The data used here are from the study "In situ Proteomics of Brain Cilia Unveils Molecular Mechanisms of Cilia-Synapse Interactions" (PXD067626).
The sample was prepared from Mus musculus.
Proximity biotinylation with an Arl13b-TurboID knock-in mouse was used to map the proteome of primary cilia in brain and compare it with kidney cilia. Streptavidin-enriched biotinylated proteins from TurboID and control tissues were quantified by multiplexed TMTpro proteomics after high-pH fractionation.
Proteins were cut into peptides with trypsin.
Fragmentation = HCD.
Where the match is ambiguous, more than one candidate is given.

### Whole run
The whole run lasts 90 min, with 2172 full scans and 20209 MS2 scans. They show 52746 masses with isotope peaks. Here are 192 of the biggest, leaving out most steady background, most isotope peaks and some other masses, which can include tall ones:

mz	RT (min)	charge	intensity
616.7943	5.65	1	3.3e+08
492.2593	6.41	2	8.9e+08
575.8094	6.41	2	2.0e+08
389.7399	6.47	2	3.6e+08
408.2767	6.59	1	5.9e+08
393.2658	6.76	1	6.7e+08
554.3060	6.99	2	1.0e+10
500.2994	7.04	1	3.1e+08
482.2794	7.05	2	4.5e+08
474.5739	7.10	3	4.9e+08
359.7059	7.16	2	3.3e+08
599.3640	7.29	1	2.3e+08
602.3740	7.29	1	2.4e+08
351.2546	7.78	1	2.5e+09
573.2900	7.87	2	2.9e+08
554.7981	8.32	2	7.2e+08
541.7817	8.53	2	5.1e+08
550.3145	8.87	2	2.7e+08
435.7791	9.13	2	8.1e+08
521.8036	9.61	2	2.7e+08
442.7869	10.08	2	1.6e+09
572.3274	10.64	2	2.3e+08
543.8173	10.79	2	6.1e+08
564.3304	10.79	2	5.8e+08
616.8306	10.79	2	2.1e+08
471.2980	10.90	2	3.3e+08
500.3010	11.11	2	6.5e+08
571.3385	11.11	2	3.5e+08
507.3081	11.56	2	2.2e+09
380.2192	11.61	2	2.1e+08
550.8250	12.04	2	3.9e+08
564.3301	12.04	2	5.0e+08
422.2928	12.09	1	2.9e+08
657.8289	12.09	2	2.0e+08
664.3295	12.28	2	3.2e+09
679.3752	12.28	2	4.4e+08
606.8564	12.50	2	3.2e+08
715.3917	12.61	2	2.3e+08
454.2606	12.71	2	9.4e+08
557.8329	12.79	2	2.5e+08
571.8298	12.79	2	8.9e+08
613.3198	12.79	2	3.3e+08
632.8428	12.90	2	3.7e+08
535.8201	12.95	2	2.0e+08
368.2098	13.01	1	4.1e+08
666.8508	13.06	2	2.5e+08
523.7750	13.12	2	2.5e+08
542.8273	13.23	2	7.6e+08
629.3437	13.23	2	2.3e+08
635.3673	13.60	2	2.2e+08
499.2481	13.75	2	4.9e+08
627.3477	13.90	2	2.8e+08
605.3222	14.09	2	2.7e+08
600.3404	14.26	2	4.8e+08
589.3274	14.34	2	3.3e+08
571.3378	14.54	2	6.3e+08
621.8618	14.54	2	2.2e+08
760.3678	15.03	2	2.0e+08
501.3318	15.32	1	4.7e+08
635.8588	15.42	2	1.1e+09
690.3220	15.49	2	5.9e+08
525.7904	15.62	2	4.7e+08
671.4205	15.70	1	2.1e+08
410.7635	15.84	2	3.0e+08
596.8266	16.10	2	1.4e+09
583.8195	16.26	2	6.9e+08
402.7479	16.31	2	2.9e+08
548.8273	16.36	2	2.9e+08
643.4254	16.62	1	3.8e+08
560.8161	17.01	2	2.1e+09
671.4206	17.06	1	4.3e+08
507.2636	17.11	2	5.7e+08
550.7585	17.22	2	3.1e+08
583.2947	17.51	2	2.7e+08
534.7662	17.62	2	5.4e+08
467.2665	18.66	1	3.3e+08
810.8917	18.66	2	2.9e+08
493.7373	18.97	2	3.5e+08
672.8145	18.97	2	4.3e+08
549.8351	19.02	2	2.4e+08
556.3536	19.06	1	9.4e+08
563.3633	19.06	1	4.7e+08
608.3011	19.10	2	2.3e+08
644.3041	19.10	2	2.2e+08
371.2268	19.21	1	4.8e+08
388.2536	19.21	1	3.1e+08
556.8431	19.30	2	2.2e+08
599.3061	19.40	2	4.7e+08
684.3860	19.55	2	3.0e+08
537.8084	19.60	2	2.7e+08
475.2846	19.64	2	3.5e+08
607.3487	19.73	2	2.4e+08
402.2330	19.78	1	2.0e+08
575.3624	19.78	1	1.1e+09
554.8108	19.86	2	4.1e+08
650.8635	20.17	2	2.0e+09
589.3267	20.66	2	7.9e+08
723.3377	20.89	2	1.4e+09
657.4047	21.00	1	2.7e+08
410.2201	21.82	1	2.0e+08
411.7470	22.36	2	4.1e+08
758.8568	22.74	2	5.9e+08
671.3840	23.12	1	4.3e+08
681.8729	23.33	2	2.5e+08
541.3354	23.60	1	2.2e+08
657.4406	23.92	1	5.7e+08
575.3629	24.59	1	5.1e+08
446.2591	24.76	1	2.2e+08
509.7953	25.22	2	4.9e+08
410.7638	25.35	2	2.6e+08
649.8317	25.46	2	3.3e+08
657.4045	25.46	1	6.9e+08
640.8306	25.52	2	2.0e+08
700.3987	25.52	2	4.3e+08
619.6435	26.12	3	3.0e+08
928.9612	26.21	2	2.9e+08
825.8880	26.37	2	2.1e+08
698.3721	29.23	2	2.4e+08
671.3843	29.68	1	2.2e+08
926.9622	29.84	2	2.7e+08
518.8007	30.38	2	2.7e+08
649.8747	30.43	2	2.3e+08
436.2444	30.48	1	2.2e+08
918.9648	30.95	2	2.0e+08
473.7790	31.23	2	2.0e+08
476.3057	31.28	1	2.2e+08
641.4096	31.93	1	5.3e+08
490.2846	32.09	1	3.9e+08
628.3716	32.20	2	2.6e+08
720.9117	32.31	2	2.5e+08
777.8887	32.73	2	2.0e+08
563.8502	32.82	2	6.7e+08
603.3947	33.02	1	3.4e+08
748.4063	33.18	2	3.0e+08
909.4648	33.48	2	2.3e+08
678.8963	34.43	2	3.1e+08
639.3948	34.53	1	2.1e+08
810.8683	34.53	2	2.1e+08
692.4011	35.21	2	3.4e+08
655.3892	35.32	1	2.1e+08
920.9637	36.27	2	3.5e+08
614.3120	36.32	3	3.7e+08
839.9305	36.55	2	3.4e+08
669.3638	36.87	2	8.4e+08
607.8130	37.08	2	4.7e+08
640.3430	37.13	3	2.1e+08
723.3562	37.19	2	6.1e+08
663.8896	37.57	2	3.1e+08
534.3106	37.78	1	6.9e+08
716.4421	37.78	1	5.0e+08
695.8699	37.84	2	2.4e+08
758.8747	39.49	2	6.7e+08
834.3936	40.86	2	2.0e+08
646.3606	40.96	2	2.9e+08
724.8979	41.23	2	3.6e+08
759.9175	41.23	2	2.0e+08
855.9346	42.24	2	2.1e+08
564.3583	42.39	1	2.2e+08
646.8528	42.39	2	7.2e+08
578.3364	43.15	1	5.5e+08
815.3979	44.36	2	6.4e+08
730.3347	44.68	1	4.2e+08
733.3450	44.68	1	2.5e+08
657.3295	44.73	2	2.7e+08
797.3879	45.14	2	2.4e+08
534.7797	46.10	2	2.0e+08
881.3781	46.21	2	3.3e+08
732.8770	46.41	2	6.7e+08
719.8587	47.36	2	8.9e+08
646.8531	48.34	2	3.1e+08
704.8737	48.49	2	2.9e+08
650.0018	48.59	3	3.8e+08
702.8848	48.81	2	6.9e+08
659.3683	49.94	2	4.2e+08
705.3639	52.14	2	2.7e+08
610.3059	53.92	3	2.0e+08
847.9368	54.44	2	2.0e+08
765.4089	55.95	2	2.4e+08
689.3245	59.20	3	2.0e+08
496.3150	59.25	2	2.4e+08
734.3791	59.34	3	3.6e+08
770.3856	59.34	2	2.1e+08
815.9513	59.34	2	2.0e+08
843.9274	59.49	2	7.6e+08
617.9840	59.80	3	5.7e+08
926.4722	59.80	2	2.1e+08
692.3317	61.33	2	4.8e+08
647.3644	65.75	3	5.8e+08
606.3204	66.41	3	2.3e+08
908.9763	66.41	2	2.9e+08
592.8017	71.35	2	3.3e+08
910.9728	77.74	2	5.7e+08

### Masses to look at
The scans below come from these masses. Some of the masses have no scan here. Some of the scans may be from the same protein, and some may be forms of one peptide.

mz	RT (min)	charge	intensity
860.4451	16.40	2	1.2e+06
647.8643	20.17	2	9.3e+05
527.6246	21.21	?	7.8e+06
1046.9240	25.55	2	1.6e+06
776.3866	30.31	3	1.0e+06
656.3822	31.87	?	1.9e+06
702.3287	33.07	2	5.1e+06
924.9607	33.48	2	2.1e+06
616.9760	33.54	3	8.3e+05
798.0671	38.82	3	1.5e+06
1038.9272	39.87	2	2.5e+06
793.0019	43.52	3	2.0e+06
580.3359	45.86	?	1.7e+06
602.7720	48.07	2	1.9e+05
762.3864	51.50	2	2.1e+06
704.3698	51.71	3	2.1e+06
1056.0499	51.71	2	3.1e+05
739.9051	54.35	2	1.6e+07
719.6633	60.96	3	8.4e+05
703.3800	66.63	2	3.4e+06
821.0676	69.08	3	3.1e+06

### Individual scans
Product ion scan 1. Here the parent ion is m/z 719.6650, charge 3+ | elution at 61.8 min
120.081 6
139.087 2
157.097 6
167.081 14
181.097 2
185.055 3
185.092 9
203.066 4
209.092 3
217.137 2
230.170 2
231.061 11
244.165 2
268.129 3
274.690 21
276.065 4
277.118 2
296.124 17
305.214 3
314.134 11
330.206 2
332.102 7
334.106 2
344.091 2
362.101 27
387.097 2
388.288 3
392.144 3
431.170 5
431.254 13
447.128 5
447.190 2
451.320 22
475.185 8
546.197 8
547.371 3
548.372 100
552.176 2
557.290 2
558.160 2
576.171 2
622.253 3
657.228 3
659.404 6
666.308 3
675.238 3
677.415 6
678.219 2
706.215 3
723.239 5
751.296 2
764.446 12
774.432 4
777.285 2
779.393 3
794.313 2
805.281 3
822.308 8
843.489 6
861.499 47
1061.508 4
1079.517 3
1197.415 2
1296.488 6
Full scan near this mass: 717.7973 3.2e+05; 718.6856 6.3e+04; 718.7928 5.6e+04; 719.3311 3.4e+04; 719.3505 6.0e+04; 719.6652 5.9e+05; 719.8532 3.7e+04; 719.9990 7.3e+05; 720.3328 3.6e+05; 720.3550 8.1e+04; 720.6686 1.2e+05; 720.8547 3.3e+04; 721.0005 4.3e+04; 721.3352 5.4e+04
Best hit: DDMIFEDC(+57.02)GNVPSEPK(+304.21)
Confidence: 0.99
Protein: Sodium/potassium-transporting ATPase subunit beta-1 (Atp1b1, P14094)
What each peak is: 548.37: y2, 861.50: y5, 362.10: b3, 451.32: y1, 274.69: y2(2+), 296.12: int PSE-H2O, 167.08: int PS-H2O, 431.25: y5(2+), 764.45: y4, 314.13: int PSE, 231.06: b2, 185.09: int PS, 475.19: b4, 332.10: int C(+57.02)GN, 120.08: immonium F, 843.49: y5-H2O, 659.40: y3-H2O, 157.10: int PS-CO, 1296.49: b11, 677.42: y3, 447.13: int DC(+57.02)GN, 431.17: int C(+57.02)GNV, 276.07: int DC(+57.02), 203.07: a2, 305.21: cleaved tag, 392.14: int FED, 622.25: b5, 334.11: a3, 277.12: int FE, 447.19: a4, 751.30: b6, 1197.42: b10, 330.21: y3-H2O(2+), 552.18: int FEDC(+57.02), 344.09: b3-H2O

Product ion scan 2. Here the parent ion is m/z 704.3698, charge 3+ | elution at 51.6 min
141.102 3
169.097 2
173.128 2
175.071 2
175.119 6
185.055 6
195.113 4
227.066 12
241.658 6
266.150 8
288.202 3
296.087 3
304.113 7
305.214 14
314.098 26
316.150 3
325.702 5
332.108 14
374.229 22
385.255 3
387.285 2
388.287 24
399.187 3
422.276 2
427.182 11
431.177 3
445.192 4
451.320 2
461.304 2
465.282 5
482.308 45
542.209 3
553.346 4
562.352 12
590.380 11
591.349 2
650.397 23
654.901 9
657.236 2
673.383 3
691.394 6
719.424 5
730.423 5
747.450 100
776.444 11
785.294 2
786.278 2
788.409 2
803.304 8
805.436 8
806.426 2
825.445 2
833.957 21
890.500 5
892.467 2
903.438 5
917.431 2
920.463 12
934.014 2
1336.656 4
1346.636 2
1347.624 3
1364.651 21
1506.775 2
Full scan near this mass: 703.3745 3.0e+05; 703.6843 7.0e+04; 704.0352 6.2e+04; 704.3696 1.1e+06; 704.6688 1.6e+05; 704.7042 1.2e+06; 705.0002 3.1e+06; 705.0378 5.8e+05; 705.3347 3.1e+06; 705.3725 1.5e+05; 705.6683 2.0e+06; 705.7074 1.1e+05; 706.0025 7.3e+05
Best hit: (+42.01)-SDSLDNEEK(+304.21)PPAPPLR
Confidence: 0.99
Protein: Serine/threonine-protein kinase PAK 3 (Pak3, Q61036)
What each peak is: 747.45: y7, 482.31: y4, 314.10: b3-H2O, 650.40: y6, 374.23: y7(2+), 1364.65: b9, 833.96: y12(2+), 332.11: b3, 305.21: cleaved tag, 227.07: b2-H2O, 562.35: int EK(+304.21), 590.38: y8(2+), 427.18: b4-H2O, 776.44: y11(2+), 654.90: y9(2+), 803.30: b7, 266.15: int PPA, 805.44: int NEEK(+304.21), 304.11: a3, 175.12: y1, 691.39: int EEK(+304.21), 241.66: y4(2+), 903.44: b14-H2O(2+), 465.28: y4-NH3, 325.70: y6(2+), 730.42: y7-NH3, 719.42: y10(2+), 890.50: y13(2+), 1336.66: a9, 195.11: int PP, 445.19: b4, 553.35: y5, 385.26: y3, 673.38: int EEK(+304.21)-H2O, 542.21: b5-H2O, 431.18: int DSLD, 141.10: int PA-CO, 288.20: y2, 1347.62: b9-NH3, 316.15: int DSL, 657.24: b6-NH3, 786.28: b7-NH3, 825.45: y12-NH3(2+), 1346.64: b9-H2O, 934.01: y14(2+), 169.10: int PA, 785.29: b7-H2O

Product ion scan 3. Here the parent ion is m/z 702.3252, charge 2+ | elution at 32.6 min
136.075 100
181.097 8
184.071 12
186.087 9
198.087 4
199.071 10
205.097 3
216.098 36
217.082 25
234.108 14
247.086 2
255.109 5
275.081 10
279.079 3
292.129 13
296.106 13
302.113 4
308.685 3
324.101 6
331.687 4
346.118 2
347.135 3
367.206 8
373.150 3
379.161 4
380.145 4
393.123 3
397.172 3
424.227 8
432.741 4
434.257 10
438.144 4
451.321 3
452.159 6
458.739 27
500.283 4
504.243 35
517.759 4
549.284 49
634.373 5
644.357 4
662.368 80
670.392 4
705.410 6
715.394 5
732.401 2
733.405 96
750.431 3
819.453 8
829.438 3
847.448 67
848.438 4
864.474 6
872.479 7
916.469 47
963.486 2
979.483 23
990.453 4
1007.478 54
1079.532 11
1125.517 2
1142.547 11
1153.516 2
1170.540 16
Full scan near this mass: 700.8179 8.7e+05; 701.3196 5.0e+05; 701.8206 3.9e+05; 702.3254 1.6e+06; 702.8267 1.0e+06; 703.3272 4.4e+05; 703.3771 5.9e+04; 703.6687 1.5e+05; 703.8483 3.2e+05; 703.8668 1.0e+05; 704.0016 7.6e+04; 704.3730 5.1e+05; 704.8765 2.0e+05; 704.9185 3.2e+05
Best hit: (+304.21)-EDLANC(+57.02)YQS
Confidence: 0.99
Protein: ADP-ribose glycohydrolase MACROD2 (Macrod2, Q3UYG8)
What each peak is: 136.08: immonium Y, 733.41: b4, 662.37: b3, 847.45: b5, 1007.48: b6, 549.28: b2, 216.10: y2-H2O, 217.08: y2-NH3, 979.48: a6, 1170.54: b7, 234.11: y2, 292.13: int YQ, 296.11: int C(+57.02)Y-CO, 1142.55: a7, 275.08: int NC(+57.02), 434.26: b1, 186.09: int AN, 819.45: a5, 324.10: int C(+57.02)Y, 452.16: int C(+57.02)YQ, 705.41: a4, 634.37: a3, 715.39: b4-H2O, 379.16: y3-H2O, 438.14: int NC(+57.02)Y, 990.45: b6-NH3, 380.15: y3-NH3, 644.36: b3-H2O, 397.17: y3, 829.44: b5-H2O, 247.09: int NC(+57.02)-CO, 1153.52: b7-NH3, 346.12: int ANC(+57.02)

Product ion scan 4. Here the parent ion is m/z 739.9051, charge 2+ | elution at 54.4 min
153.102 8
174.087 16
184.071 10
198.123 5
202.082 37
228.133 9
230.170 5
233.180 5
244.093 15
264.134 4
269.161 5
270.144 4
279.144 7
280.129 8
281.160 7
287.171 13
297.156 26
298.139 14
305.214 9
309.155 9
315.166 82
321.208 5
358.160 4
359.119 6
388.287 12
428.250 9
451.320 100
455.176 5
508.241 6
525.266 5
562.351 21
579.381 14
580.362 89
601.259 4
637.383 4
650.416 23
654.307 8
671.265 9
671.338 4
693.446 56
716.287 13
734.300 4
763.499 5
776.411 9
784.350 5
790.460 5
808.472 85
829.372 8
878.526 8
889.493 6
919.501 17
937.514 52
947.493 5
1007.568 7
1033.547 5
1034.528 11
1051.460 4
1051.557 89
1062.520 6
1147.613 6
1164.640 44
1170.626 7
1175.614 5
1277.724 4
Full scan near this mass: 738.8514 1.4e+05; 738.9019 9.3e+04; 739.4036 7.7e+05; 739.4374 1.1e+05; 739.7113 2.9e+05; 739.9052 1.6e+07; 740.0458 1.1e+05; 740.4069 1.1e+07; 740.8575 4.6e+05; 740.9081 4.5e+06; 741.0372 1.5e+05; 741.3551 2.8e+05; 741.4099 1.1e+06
Best hit: NSLLNEDLEK(+304.21)
Confidence: 0.99
Protein: Protein kinase C and casein kinase substrate in neurons protein 1 (Pacsin1, Q61644)
What each peak is: 451.32: y1, 1051.56: y6, 580.36: y2, 808.47: y4, 315.17: b3, 693.45: y3, 937.51: y5, 1164.64: y7, 202.08: b2, 297.16: b3-H2O, 562.35: y2-H2O, 919.50: y5-H2O, 174.09: a2, 244.09: int NE, 298.14: b3-NH3, 287.17: a3, 1034.53: y6-NH3, 184.07: b2-H2O, 428.25: b4, 305.21: cleaved tag, 228.13: int LN, 654.31: b6-NH3, 1147.61: y7-NH3, 359.12: int NED, 525.27: b5-NH3, 1033.55: y6-H2O, 790.46: y4-H2O, 358.16: int EDL, 1277.72: y8, 671.34: b6

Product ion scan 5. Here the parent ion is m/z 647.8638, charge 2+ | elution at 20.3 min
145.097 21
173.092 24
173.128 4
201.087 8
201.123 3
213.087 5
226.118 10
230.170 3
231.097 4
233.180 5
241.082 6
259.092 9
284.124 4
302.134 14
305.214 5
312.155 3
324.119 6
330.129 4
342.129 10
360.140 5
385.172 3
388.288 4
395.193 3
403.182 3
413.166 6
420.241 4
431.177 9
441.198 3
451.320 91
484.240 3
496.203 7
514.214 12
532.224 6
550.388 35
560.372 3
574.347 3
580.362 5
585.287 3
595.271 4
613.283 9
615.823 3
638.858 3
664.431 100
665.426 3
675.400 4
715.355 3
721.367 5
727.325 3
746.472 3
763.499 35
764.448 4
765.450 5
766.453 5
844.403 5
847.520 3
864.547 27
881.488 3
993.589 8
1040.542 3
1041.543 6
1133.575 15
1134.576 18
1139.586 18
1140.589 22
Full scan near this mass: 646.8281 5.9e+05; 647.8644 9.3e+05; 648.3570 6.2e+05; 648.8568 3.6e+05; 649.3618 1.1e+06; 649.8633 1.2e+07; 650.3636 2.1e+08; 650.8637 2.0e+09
Best hit: TAEETVNVK(+304.21)
Confidence: 0.99
Protein: WD repeat-containing protein 47 (Wdr47, Q8CGF6)
What each peak is: 664.43: y3, 451.32: y1, 763.50: y4, 550.39: y2, 864.55: y5, 173.09: b2, 145.10: a2, 302.13: b3, 514.21: b5-H2O, 342.13: int EET-H2O, 431.18: b4, 259.09: int EE, 613.28: b6-H2O, 993.59: y6, 201.09: int AE, 413.17: b4-H2O, 241.08: int EE-H2O, 532.22: b5, 360.14: int EET, 844.40: b8, 213.09: int ET-H2O, 305.21: cleaved tag, 231.10: int ET, 173.13: int TV-CO, 284.12: b3-H2O, 330.13: int AEE, 727.33: b7-H2O, 201.12: int TV, 638.86: parent-H2O(2+), 847.52: y5-NH3, 746.47: y4-NH3, 403.18: a4

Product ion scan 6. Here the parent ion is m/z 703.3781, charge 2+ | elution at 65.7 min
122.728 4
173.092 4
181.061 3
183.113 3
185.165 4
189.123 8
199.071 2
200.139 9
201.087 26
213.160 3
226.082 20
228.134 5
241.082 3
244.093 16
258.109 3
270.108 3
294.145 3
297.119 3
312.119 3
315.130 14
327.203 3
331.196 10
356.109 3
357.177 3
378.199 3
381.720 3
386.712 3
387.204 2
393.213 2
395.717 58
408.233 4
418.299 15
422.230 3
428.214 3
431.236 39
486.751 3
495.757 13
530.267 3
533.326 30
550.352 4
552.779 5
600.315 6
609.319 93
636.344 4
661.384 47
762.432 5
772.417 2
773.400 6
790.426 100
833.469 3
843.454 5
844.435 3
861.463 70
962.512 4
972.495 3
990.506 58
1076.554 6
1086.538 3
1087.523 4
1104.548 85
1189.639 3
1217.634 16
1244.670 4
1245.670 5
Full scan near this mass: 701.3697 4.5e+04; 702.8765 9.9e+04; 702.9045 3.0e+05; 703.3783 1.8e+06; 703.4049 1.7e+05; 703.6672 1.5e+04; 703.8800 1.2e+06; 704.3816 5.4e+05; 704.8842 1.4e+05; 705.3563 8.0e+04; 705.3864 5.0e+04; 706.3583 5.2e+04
Best hit: (+304.21)-LDQEAENLVA
Confidence: 0.99
Protein: Serine/threonine-protein phosphatase 2A activator (Ptpa, P58389)
What each peak is: 790.43: b4, 1104.55: b7, 861.46: b5, 990.51: b6, 661.38: b3, 533.33: b2, 201.09: int EA, 244.09: int DQ, 1217.63: b8, 418.30: b1, 315.13: int AEN, 200.14: int NL-CO, 189.12: y2, 1076.55: a7, 773.40: b4-NH3, 228.13: int NL, 762.43: a4, 843.45: b5-H2O, 185.17: int LV-CO, 173.09: int EA-CO, 1087.52: b7-NH3, 962.51: a6, 357.18: int ENL, 297.12: int AEN-H2O, 844.44: b5-NH3, 972.50: b6-H2O, 833.47: a5, 213.16: int LV, 258.11: int QE, 327.20: int NLV, 1189.64: a8, 428.21: int AENL, 1086.54: b7-H2O, 772.42: b4-H2O

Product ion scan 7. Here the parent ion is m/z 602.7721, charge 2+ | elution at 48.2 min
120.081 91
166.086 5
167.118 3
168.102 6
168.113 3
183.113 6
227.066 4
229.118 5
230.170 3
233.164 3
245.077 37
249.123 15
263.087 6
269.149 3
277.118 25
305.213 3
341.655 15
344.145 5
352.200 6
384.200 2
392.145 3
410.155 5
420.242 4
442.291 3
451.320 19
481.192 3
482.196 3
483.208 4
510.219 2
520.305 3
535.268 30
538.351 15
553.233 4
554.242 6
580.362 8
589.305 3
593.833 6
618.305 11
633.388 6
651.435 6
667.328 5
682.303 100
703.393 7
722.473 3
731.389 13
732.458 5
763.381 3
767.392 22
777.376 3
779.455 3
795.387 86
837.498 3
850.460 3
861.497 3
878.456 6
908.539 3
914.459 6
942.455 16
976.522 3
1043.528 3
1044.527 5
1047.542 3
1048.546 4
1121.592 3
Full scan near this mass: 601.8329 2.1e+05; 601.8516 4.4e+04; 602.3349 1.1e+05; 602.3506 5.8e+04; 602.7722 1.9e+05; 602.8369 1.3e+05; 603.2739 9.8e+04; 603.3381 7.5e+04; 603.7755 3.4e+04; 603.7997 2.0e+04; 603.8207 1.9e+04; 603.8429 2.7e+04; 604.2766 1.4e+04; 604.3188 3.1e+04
Best hit: (+304.21)-DDM(+15.99)IFED
Confidence: 0.98
Protein: Sodium/potassium-transporting ATPase subunit beta-1 (Atp1b1, P14094)
What each peak is: 682.30: b3, 120.08: immonium F, 795.39: b4, 245.08: y2-H2O, 535.27: b2, 277.12: int FE, 767.39: a4, 942.46: b5, 249.12: int FE-CO, 731.39: b4-CH4SO, 618.31: b3-CH4SO, 878.46: b5-CH4SO, 263.09: y2, 914.46: a5, 410.16: y3, 420.24: b1, 777.38: b4-H2O, 392.15: y3-H2O, 305.21: cleaved tag

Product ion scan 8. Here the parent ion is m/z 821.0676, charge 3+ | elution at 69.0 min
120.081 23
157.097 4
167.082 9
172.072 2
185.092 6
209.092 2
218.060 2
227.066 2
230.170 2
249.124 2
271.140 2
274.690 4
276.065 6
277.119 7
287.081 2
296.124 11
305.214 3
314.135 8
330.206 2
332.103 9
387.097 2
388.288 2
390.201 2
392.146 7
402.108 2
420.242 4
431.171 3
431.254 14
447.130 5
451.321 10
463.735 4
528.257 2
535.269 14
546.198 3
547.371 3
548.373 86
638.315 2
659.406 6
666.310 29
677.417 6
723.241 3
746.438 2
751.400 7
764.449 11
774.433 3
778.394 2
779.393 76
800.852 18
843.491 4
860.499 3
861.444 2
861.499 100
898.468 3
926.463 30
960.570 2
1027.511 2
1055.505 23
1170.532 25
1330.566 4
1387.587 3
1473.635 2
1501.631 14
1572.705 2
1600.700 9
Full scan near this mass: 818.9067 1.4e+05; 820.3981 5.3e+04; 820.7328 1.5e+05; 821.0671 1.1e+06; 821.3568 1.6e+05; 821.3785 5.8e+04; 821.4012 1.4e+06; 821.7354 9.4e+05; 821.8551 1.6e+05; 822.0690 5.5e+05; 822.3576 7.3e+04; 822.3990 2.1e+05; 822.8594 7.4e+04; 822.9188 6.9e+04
Compared with scan 1, this peptide measures about 304.21 Da heavier. Recurring here: that scan's y1, y2, y2(2+), y3, y4, y5 and y5(2+). Shifted by that mass: scan 1's b2 to 535.27, b3 to 666.31, b4 to 779.39, b5 to 926.46, b6 to 1055.51.
Best hit: (+304.21)-DDMIFEDC(+57.02)GNVPSEPK(+304.21)
Confidence: 0.99
Protein: Sodium/potassium-transporting ATPase subunit beta-1 (Atp1b1, P14094)
What each peak is: 861.50: y5, 548.37: y2, 779.39: b4, 926.46: b5, 666.31: b3, 1170.53: b7, 1055.51: b6, 120.08: immonium F, 1501.63: b10, 535.27: b2, 431.25: y5(2+), 764.45: y4, 296.12: int PSE-H2O, 451.32: y1, 167.08: int PS-H2O, 1600.70: b11, 332.10: int C(+57.02)GN, 314.14: int PSE, 392.15: int FED, 751.40: a4, 277.12: int FE, 677.42: y3, 659.41: y3-H2O, 276.07: int DC(+57.02), 185.09: int PS, 447.13: int DC(+57.02)GN, 843.49: y5-H2O, 157.10: int PS-CO, 274.69: y2(2+), 420.24: b1, 1330.57: b8, 1387.59: b9, 898.47: a5, 431.17: int C(+57.02)GNV, 305.21: cleaved tag, 1473.64: a10, 960.57: y6, 1027.51: a6, 1572.71: a11, 218.06: int C(+57.02)G, 271.14: int GNV, 249.12: int FE-CO, 390.20: int IFE, 746.44: y4-H2O, 172.07: int GN, 638.32: a3, 330.21: y3-H2O(2+)

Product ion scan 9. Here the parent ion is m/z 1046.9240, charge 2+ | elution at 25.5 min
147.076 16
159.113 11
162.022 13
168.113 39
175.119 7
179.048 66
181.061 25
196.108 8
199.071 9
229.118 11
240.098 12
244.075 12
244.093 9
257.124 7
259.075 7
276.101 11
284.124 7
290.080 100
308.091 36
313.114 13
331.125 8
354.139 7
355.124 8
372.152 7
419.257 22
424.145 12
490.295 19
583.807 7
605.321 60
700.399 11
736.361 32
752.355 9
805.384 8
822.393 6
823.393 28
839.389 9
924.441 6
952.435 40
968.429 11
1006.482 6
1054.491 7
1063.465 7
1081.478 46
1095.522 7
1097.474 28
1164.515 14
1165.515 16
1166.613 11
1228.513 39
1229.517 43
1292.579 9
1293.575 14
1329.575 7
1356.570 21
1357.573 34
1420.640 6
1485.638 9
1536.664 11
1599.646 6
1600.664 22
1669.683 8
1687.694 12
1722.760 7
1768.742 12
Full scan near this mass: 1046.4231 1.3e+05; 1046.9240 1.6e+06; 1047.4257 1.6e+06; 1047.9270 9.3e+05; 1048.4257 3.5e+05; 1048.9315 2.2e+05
Best hit: (+304.21)-NADMSEEM(+15.99)QQDSVEC(+57.02)
Confidence: 0.99
Protein: Dynein light chain 1, cytoplasmic (Dynll1, P63168)
What each peak is: 290.08: y2-H2O, 179.05: y1, 605.32: b3, 1081.48: b7, 1229.52: b8 13C, 952.44: b6, 1228.51: b8, 308.09: y2, 1357.57: b9 13C, 736.36: b4, 823.39: b5, 419.26: b1, 1356.57: b9, 490.30: b2, 1165.52: b8-CH4SO 13C, 1164.52: b8-CH4SO, 1293.58: b9-CH4SO 13C, 313.11: int QDS-H2O, 1768.74: b13-NH3, 276.10: int M(+15.99)Q, 229.12: int VE, 244.09: int QD, 1292.58: b9-CH4SO, 331.13: int QDS, 805.38: b5-H2O, 372.15: int QQD, 1063.47: b7-H2O, 257.12: int QQ, 924.44: a6, 1420.64: b10-CH4SO, 1599.65: b11

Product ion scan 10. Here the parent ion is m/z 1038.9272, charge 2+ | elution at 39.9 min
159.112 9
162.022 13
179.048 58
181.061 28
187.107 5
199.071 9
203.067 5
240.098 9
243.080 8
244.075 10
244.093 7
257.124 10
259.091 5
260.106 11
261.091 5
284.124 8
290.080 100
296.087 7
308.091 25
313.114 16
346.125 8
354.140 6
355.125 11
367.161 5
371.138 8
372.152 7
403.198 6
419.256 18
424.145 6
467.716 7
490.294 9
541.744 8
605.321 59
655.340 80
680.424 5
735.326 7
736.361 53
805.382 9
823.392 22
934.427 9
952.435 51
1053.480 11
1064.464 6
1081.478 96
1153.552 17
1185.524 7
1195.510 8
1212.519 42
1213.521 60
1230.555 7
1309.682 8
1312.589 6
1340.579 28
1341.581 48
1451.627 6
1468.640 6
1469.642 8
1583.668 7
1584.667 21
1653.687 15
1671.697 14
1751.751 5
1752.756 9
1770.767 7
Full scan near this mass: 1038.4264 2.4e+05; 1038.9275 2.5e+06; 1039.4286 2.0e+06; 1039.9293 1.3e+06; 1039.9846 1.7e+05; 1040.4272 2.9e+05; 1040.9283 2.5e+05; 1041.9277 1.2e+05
Compared with scan 9, this peptide measures about 15.99 Da lighter. The peaks in common include that scan's b2, b3, b4, b5, b6, b7, y1 and y2. Moved by the same mass: that scan's b8 to 1212.52, b9 to 1340.58, b11 to 1583.67.
Best hit: (+304.21)-NADMSEEMQQDSVEC(+57.02)
Confidence: 0.99
Protein: Dynein light chain 1, cytoplasmic (Dynll1, P63168)
What each peak is: 290.08: y2-H2O, 1081.48: b7, 1213.52: b8 13C, 605.32: b3, 179.05: y1, 736.36: b4, 952.44: b6, 1212.52: b8, 1340.58: b9, 308.09: y2, 823.39: b5, 419.26: b1, 260.11: int MQ, 1053.48: a7, 257.12: int QQ, 159.11: int SV-CO, 934.43: b6-H2O, 490.29: b2, 1752.76: b13-H2O 13C, 805.38: b5-H2O, 1469.64: b10 13C, 346.13: int SEE, 243.08: int EM-H2O, 1583.67: b11, 372.15: int QQD, 244.09: int QD, 1468.64: b10, 1312.59: a9, 203.07: int DS, 261.09: int EM, 259.09: int EE, 187.11: int SV, 1751.75: b13-H2O

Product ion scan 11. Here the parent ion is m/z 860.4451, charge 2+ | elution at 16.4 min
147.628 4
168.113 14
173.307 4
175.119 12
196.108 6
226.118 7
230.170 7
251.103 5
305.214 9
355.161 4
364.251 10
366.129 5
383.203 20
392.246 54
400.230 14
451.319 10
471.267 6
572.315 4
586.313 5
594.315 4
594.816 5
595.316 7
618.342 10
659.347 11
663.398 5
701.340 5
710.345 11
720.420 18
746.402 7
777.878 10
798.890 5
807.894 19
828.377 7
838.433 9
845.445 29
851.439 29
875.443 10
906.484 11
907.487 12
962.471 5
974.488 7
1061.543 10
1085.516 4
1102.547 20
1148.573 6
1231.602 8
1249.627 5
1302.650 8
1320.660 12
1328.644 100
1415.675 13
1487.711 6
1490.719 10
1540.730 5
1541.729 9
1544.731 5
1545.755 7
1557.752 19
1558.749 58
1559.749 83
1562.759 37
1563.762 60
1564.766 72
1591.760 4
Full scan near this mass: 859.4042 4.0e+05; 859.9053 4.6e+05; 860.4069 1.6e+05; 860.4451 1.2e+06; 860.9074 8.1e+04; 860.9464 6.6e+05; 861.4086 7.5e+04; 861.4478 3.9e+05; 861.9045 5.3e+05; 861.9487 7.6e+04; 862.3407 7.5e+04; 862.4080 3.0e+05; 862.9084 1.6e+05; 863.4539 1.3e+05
Best hit: (+304.21)-SPEQESVSTAPQR
Confidence: 0.99
Protein: Spartin (Spart, Q8R1X6)
What each peak is: 1328.64: y12, 392.25: b1, 845.45: y8, 851.44: parent-H2O(2+), 1102.55: y10, 383.20: y3-NH3, 400.23: y3, 175.12: y1, 1320.66: b10, 659.35: y6, 364.25: a1, 618.34: b3, 875.44: b5, 1061.54: b7, 305.21: cleaved tag, 1302.65: b10-H2O, 974.49: y9, 746.40: b4, 226.12: int PQ, 1148.57: b8, 471.27: y4, 962.47: b6, 1249.63: b9, 572.32: y5, 355.16: int PEQ, 1085.52: y10-NH3

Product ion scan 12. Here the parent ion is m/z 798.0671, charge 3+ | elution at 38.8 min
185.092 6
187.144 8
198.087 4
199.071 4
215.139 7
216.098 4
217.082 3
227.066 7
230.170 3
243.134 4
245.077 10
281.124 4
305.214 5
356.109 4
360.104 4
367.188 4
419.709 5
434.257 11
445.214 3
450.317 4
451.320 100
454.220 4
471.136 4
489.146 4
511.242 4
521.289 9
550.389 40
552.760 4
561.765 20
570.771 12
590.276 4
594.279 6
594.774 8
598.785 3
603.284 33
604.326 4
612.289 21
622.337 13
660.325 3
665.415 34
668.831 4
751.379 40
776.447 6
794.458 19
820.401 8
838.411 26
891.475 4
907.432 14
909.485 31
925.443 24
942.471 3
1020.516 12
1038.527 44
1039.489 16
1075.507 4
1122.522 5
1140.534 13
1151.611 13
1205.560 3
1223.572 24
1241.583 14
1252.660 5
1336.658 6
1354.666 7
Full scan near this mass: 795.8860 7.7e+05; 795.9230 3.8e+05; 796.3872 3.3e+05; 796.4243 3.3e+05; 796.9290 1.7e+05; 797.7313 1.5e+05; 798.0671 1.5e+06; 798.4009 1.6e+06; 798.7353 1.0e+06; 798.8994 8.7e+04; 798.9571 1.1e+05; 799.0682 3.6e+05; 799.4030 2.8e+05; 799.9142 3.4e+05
Best hit: (+304.21)-ESTESSNTTIEDEDVK(+304.21)
Confidence: 0.99
Protein: Calcium/calmodulin-dependent protein kinase type II subunit delta (Camk2d, Q6PHZ2)
What each peak is: 451.32: y1, 1038.53: y6, 550.39: y2, 751.38: b4, 665.42: y3, 909.49: y5, 838.41: b5, 1223.57: b9-H2O, 925.44: b6, 794.46: y4, 1039.49: b7, 1241.58: b9, 907.43: b6-H2O, 1140.53: b8, 622.34: b3, 1151.61: y7, 1020.52: y6-H2O, 434.26: b1, 245.08: int ED, 521.29: b2, 187.14: int TI-CO, 820.40: b5-H2O, 227.07: int ED-H2O, 1354.67: b10, 215.14: int TI, 776.45: y4-H2O, 1336.66: b10-H2O, 1252.66: y8, 305.21: cleaved tag, 1122.52: b8-H2O, 604.33: b3-H2O, 489.15: int EDED, 198.09: int NT-H2O, 243.13: int IE, 891.48: y5-H2O, 199.07: int ES-H2O, 360.10: int DED, 216.10: int NT, 217.08: int ES

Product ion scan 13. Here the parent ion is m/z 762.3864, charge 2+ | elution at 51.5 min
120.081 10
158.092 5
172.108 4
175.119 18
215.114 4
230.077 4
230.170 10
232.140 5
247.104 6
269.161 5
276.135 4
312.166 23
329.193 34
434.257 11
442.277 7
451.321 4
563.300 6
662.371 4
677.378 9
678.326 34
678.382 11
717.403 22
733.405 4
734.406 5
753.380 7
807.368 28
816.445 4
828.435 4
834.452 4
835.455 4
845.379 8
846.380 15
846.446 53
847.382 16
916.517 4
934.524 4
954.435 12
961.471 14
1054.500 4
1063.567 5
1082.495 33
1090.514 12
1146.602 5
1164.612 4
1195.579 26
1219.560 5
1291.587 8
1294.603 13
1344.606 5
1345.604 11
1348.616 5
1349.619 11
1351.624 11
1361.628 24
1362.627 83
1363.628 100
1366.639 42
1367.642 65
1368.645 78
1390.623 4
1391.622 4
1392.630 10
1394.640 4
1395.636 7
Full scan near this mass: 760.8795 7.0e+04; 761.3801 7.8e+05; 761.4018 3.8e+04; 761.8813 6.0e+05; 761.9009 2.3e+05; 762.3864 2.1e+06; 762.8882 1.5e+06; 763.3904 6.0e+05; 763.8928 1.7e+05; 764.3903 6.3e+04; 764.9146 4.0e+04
Best hit: (+304.21)-EEDEFQIPGR
Confidence: 0.99
Protein: Spartin (Spart, Q8R1X6)
What each peak is: 846.45: y7, 678.33: b3, 329.19: y3, 1082.50: b6, 807.37: b4, 1195.58: b7, 312.17: y3-NH3, 717.40: y6, 175.12: y1, 961.47: y8, 1090.51: y9, 954.44: b5, 434.26: b1, 120.08: immonium F, 753.38: parent-H2O(2+), 442.28: y4, 563.30: b2, 158.09: y1-NH3, 232.14: y2, 215.11: y2-NH3, 828.44: y7-H2O, 1054.50: a6

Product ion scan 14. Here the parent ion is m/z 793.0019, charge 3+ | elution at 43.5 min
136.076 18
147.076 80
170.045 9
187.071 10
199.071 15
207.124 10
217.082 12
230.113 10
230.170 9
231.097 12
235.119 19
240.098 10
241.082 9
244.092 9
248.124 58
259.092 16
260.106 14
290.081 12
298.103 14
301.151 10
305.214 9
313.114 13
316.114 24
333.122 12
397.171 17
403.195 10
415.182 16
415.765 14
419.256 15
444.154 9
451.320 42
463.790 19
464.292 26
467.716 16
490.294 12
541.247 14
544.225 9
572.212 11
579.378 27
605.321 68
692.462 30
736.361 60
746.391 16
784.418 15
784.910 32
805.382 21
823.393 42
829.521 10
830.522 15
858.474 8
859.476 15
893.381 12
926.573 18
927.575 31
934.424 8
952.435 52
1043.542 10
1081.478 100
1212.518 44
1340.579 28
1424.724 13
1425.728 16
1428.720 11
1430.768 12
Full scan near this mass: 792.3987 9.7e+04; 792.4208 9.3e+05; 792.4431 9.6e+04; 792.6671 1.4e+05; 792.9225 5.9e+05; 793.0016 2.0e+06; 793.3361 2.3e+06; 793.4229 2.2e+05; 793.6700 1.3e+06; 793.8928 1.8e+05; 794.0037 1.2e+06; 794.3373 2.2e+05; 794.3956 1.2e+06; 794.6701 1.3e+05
Against scan 10, the neutral mass is about 300.14 Da heavier. Recurring here: scan 10's b2, b3, b4, b5, b6, b7, b8 and b9.
Best hit: (+304.21)-NADMSEEMQQDSVEC(+57.02)ATQ
Confidence: 0.99
Protein: Dynein light chain 1, cytoplasmic (Dynll1, P63168)
What each peak is: 1081.48: b7, 147.08: y1, 605.32: b3, 736.36: b4, 248.12: y2, 952.44: b6, 1212.52: b8, 823.39: b5, 1340.58: b9, 805.38: b5-H2O, 259.09: int EE, 199.07: int SE-H2O, 419.26: b1, 260.11: int MQ, 490.29: b2, 231.10: y2-NH3, 217.08: int SE, 290.08: int EC(+57.02), 333.12: int C(+57.02)AT, 230.11: y2-H2O, 187.07: int AD, 301.15: y3-H2O, 244.09: int QD, 305.21: cleaved tag, 241.08: int EE-H2O, 934.42: b6-H2O

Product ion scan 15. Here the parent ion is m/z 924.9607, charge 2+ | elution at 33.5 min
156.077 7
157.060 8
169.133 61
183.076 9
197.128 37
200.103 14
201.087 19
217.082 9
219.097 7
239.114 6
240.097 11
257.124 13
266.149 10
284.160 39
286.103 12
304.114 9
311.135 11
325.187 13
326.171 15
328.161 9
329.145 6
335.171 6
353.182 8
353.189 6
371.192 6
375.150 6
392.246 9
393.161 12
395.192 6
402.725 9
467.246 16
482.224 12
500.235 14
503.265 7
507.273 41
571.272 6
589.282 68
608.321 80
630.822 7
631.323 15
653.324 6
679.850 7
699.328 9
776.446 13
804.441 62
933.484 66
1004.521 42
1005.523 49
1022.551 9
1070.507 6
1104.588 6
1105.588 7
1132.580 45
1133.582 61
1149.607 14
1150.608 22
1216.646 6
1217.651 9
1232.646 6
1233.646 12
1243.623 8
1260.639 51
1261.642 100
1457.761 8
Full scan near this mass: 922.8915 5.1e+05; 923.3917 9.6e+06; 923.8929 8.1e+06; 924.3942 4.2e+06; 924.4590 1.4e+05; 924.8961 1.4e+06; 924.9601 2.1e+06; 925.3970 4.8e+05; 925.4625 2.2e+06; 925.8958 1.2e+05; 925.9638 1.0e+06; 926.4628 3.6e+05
Best hit: (+304.21)-SDTPVEAQQPVSSEA
Confidence: 0.99
Protein: WD repeat-containing protein 47 (Wdr47, Q8CGF6)
What each peak is: 608.32: b3, 589.28: y6, 933.48: b6, 804.44: b5, 1133.58: b8 13C, 169.13: int PV-CO, 1260.64: b9, 1005.52: b7 13C, 1132.58: b8, 1004.52: b7, 507.27: b2, 284.16: int PVS, 197.13: int PV, 201.09: y2-H2O, 326.17: int PVE, 200.10: int AQ, 500.24: int PVSSE, 257.12: int QQ, 776.45: a5, 325.19: int QPV, 286.10: int SSE-H2O, 393.16: y4, 311.14: int EAQ-H2O, 266.15: int PVS-H2O, 699.33: y7-H2O, 304.11: int SSE, 217.08: int DT, 392.25: b1, 328.16: int AQQ, 1105.59: a8 13C, 219.10: y2, 1104.59: a8, 371.19: int PVSS, 1232.65: a9, 653.32: int PVEAQQ, 329.15: int EAQ, 375.15: y4-H2O, 571.27: y6-H2O

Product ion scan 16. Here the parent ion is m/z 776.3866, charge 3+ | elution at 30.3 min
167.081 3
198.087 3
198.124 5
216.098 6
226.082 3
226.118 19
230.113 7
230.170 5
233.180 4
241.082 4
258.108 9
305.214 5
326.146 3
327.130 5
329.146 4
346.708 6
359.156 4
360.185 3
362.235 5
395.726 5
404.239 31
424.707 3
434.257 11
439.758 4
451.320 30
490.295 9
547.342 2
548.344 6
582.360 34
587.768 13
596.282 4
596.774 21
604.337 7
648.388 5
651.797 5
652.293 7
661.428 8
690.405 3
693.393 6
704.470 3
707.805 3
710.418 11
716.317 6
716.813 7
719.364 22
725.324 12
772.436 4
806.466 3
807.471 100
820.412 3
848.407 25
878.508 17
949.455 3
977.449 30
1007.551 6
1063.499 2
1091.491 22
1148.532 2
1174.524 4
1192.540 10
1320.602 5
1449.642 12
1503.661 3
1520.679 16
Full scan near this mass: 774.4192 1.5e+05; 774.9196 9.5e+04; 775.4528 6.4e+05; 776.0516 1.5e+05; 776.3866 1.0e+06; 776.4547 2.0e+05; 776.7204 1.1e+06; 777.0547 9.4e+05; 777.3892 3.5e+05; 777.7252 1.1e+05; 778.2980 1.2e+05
Best hit: (+304.21)-GQNDEENTQEAPQMK(+304.21)
Confidence: 0.99
Protein: ADP-ribose glycohydrolase MACROD2 (Macrod2, Q3UYG8)
What each peak is: 807.47: y4, 582.36: y2, 404.24: y4(2+), 451.32: y1, 977.45: b6, 848.41: b5, 719.36: b4, 1091.49: b7, 226.12: int PQ, 878.51: y5, 1520.68: b11, 1449.64: b10, 710.42: y3, 1192.54: b8, 490.30: b2, 258.11: int QE, 230.11: int TQ, 604.34: b3, 1007.55: y6, 216.10: int NT, 693.39: y3-NH3, 198.12: int PQ-CO, 395.73: y4-NH3(2+), 305.21: cleaved tag, 362.24: b1, 1320.60: b9, 439.76: y5(2+), 329.15: int QEA, 1174.52: b8-H2O, 359.16: int TQE, 949.46: a6, 198.09: int NT-H2O, 820.41: a5, 1503.66: b11-NH3, 1063.50: a7

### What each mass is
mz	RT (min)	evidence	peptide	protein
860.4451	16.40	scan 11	(+304.21)-SPEQESVSTAPQR	Spart
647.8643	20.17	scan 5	TAEETVNVK(+304.21)	Wdr47
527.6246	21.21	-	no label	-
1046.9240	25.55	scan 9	(+304.21)-NADMSEEM(+15.99)QQDSVEC(+57.02)	Dynll1
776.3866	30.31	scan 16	(+304.21)-GQNDEENTQEAPQMK(+304.21)	Macrod2
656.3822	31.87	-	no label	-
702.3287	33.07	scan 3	(+304.21)-EDLANC(+57.02)YQS	Macrod2
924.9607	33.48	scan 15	(+304.21)-SDTPVEAQQPVSSEA	Wdr47
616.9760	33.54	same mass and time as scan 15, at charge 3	(+304.21)-SDTPVEAQQPVSSEA	Wdr47
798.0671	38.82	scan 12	(+304.21)-ESTESSNTTIEDEDVK(+304.21)	Camk2d
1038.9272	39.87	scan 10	(+304.21)-NADMSEEMQQDSVEC(+57.02)	Dynll1
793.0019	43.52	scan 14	(+304.21)-NADMSEEMQQDSVEC(+57.02)ATQ	Dynll1
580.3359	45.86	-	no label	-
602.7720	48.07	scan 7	(+304.21)-DDM(+15.99)IFED	Atp1b1
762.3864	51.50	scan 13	(+304.21)-EEDEFQIPGR	Spart
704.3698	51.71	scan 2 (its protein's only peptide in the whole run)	(+42.01)-SDSLDNEEK(+304.21)PPAPPLR	Pak3 (rests on one peptide)
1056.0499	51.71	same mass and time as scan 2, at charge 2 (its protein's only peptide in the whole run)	(+42.01)-SDSLDNEEK(+304.21)PPAPPLR	Pak3 (rests on one peptide)
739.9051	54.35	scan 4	NSLLNEDLEK(+304.21)	Pacsin1
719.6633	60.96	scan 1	DDMIFEDC(+57.02)GNVPSEPK(+304.21)	Atp1b1
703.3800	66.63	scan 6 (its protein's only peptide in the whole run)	(+304.21)-LDQEAENLVA	Ptpa (rests on one peptide)
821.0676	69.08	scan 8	(+304.21)-DDMIFEDC(+57.02)GNVPSEPK(+304.21)	Atp1b1

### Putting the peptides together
- Scans 1, 7 and 8: 2 peptides of Sodium/potassium-transporting ATPase subunit beta-1 (Atp1b1, P14094). These scans cover residues 119-134 of its 304 residues.
- Scans 3 and 16: 2 peptides of ADP-ribose glycohydrolase MACROD2 (Macrod2, Q3UYG8). These scans cover residues 51-65 and 159-167 of its 475 residues.
- Scans 5 and 15: 2 peptides of WD repeat-containing protein 47 (Wdr47, Q8CGF6). These scans cover residues 2-10 and 378-392 of its 920 residues.
- Scans 9, 10 and 14: 2 peptides of Dynein light chain 1, cytoplasmic (Dynll1, P63168). These scans cover residues 10-27 of its 89 residues.
- Scans 11 and 13: 2 peptides of Spartin (Spart, Q8R1X6). These scans cover residues 126-138 and 342-351 of its 671 residues.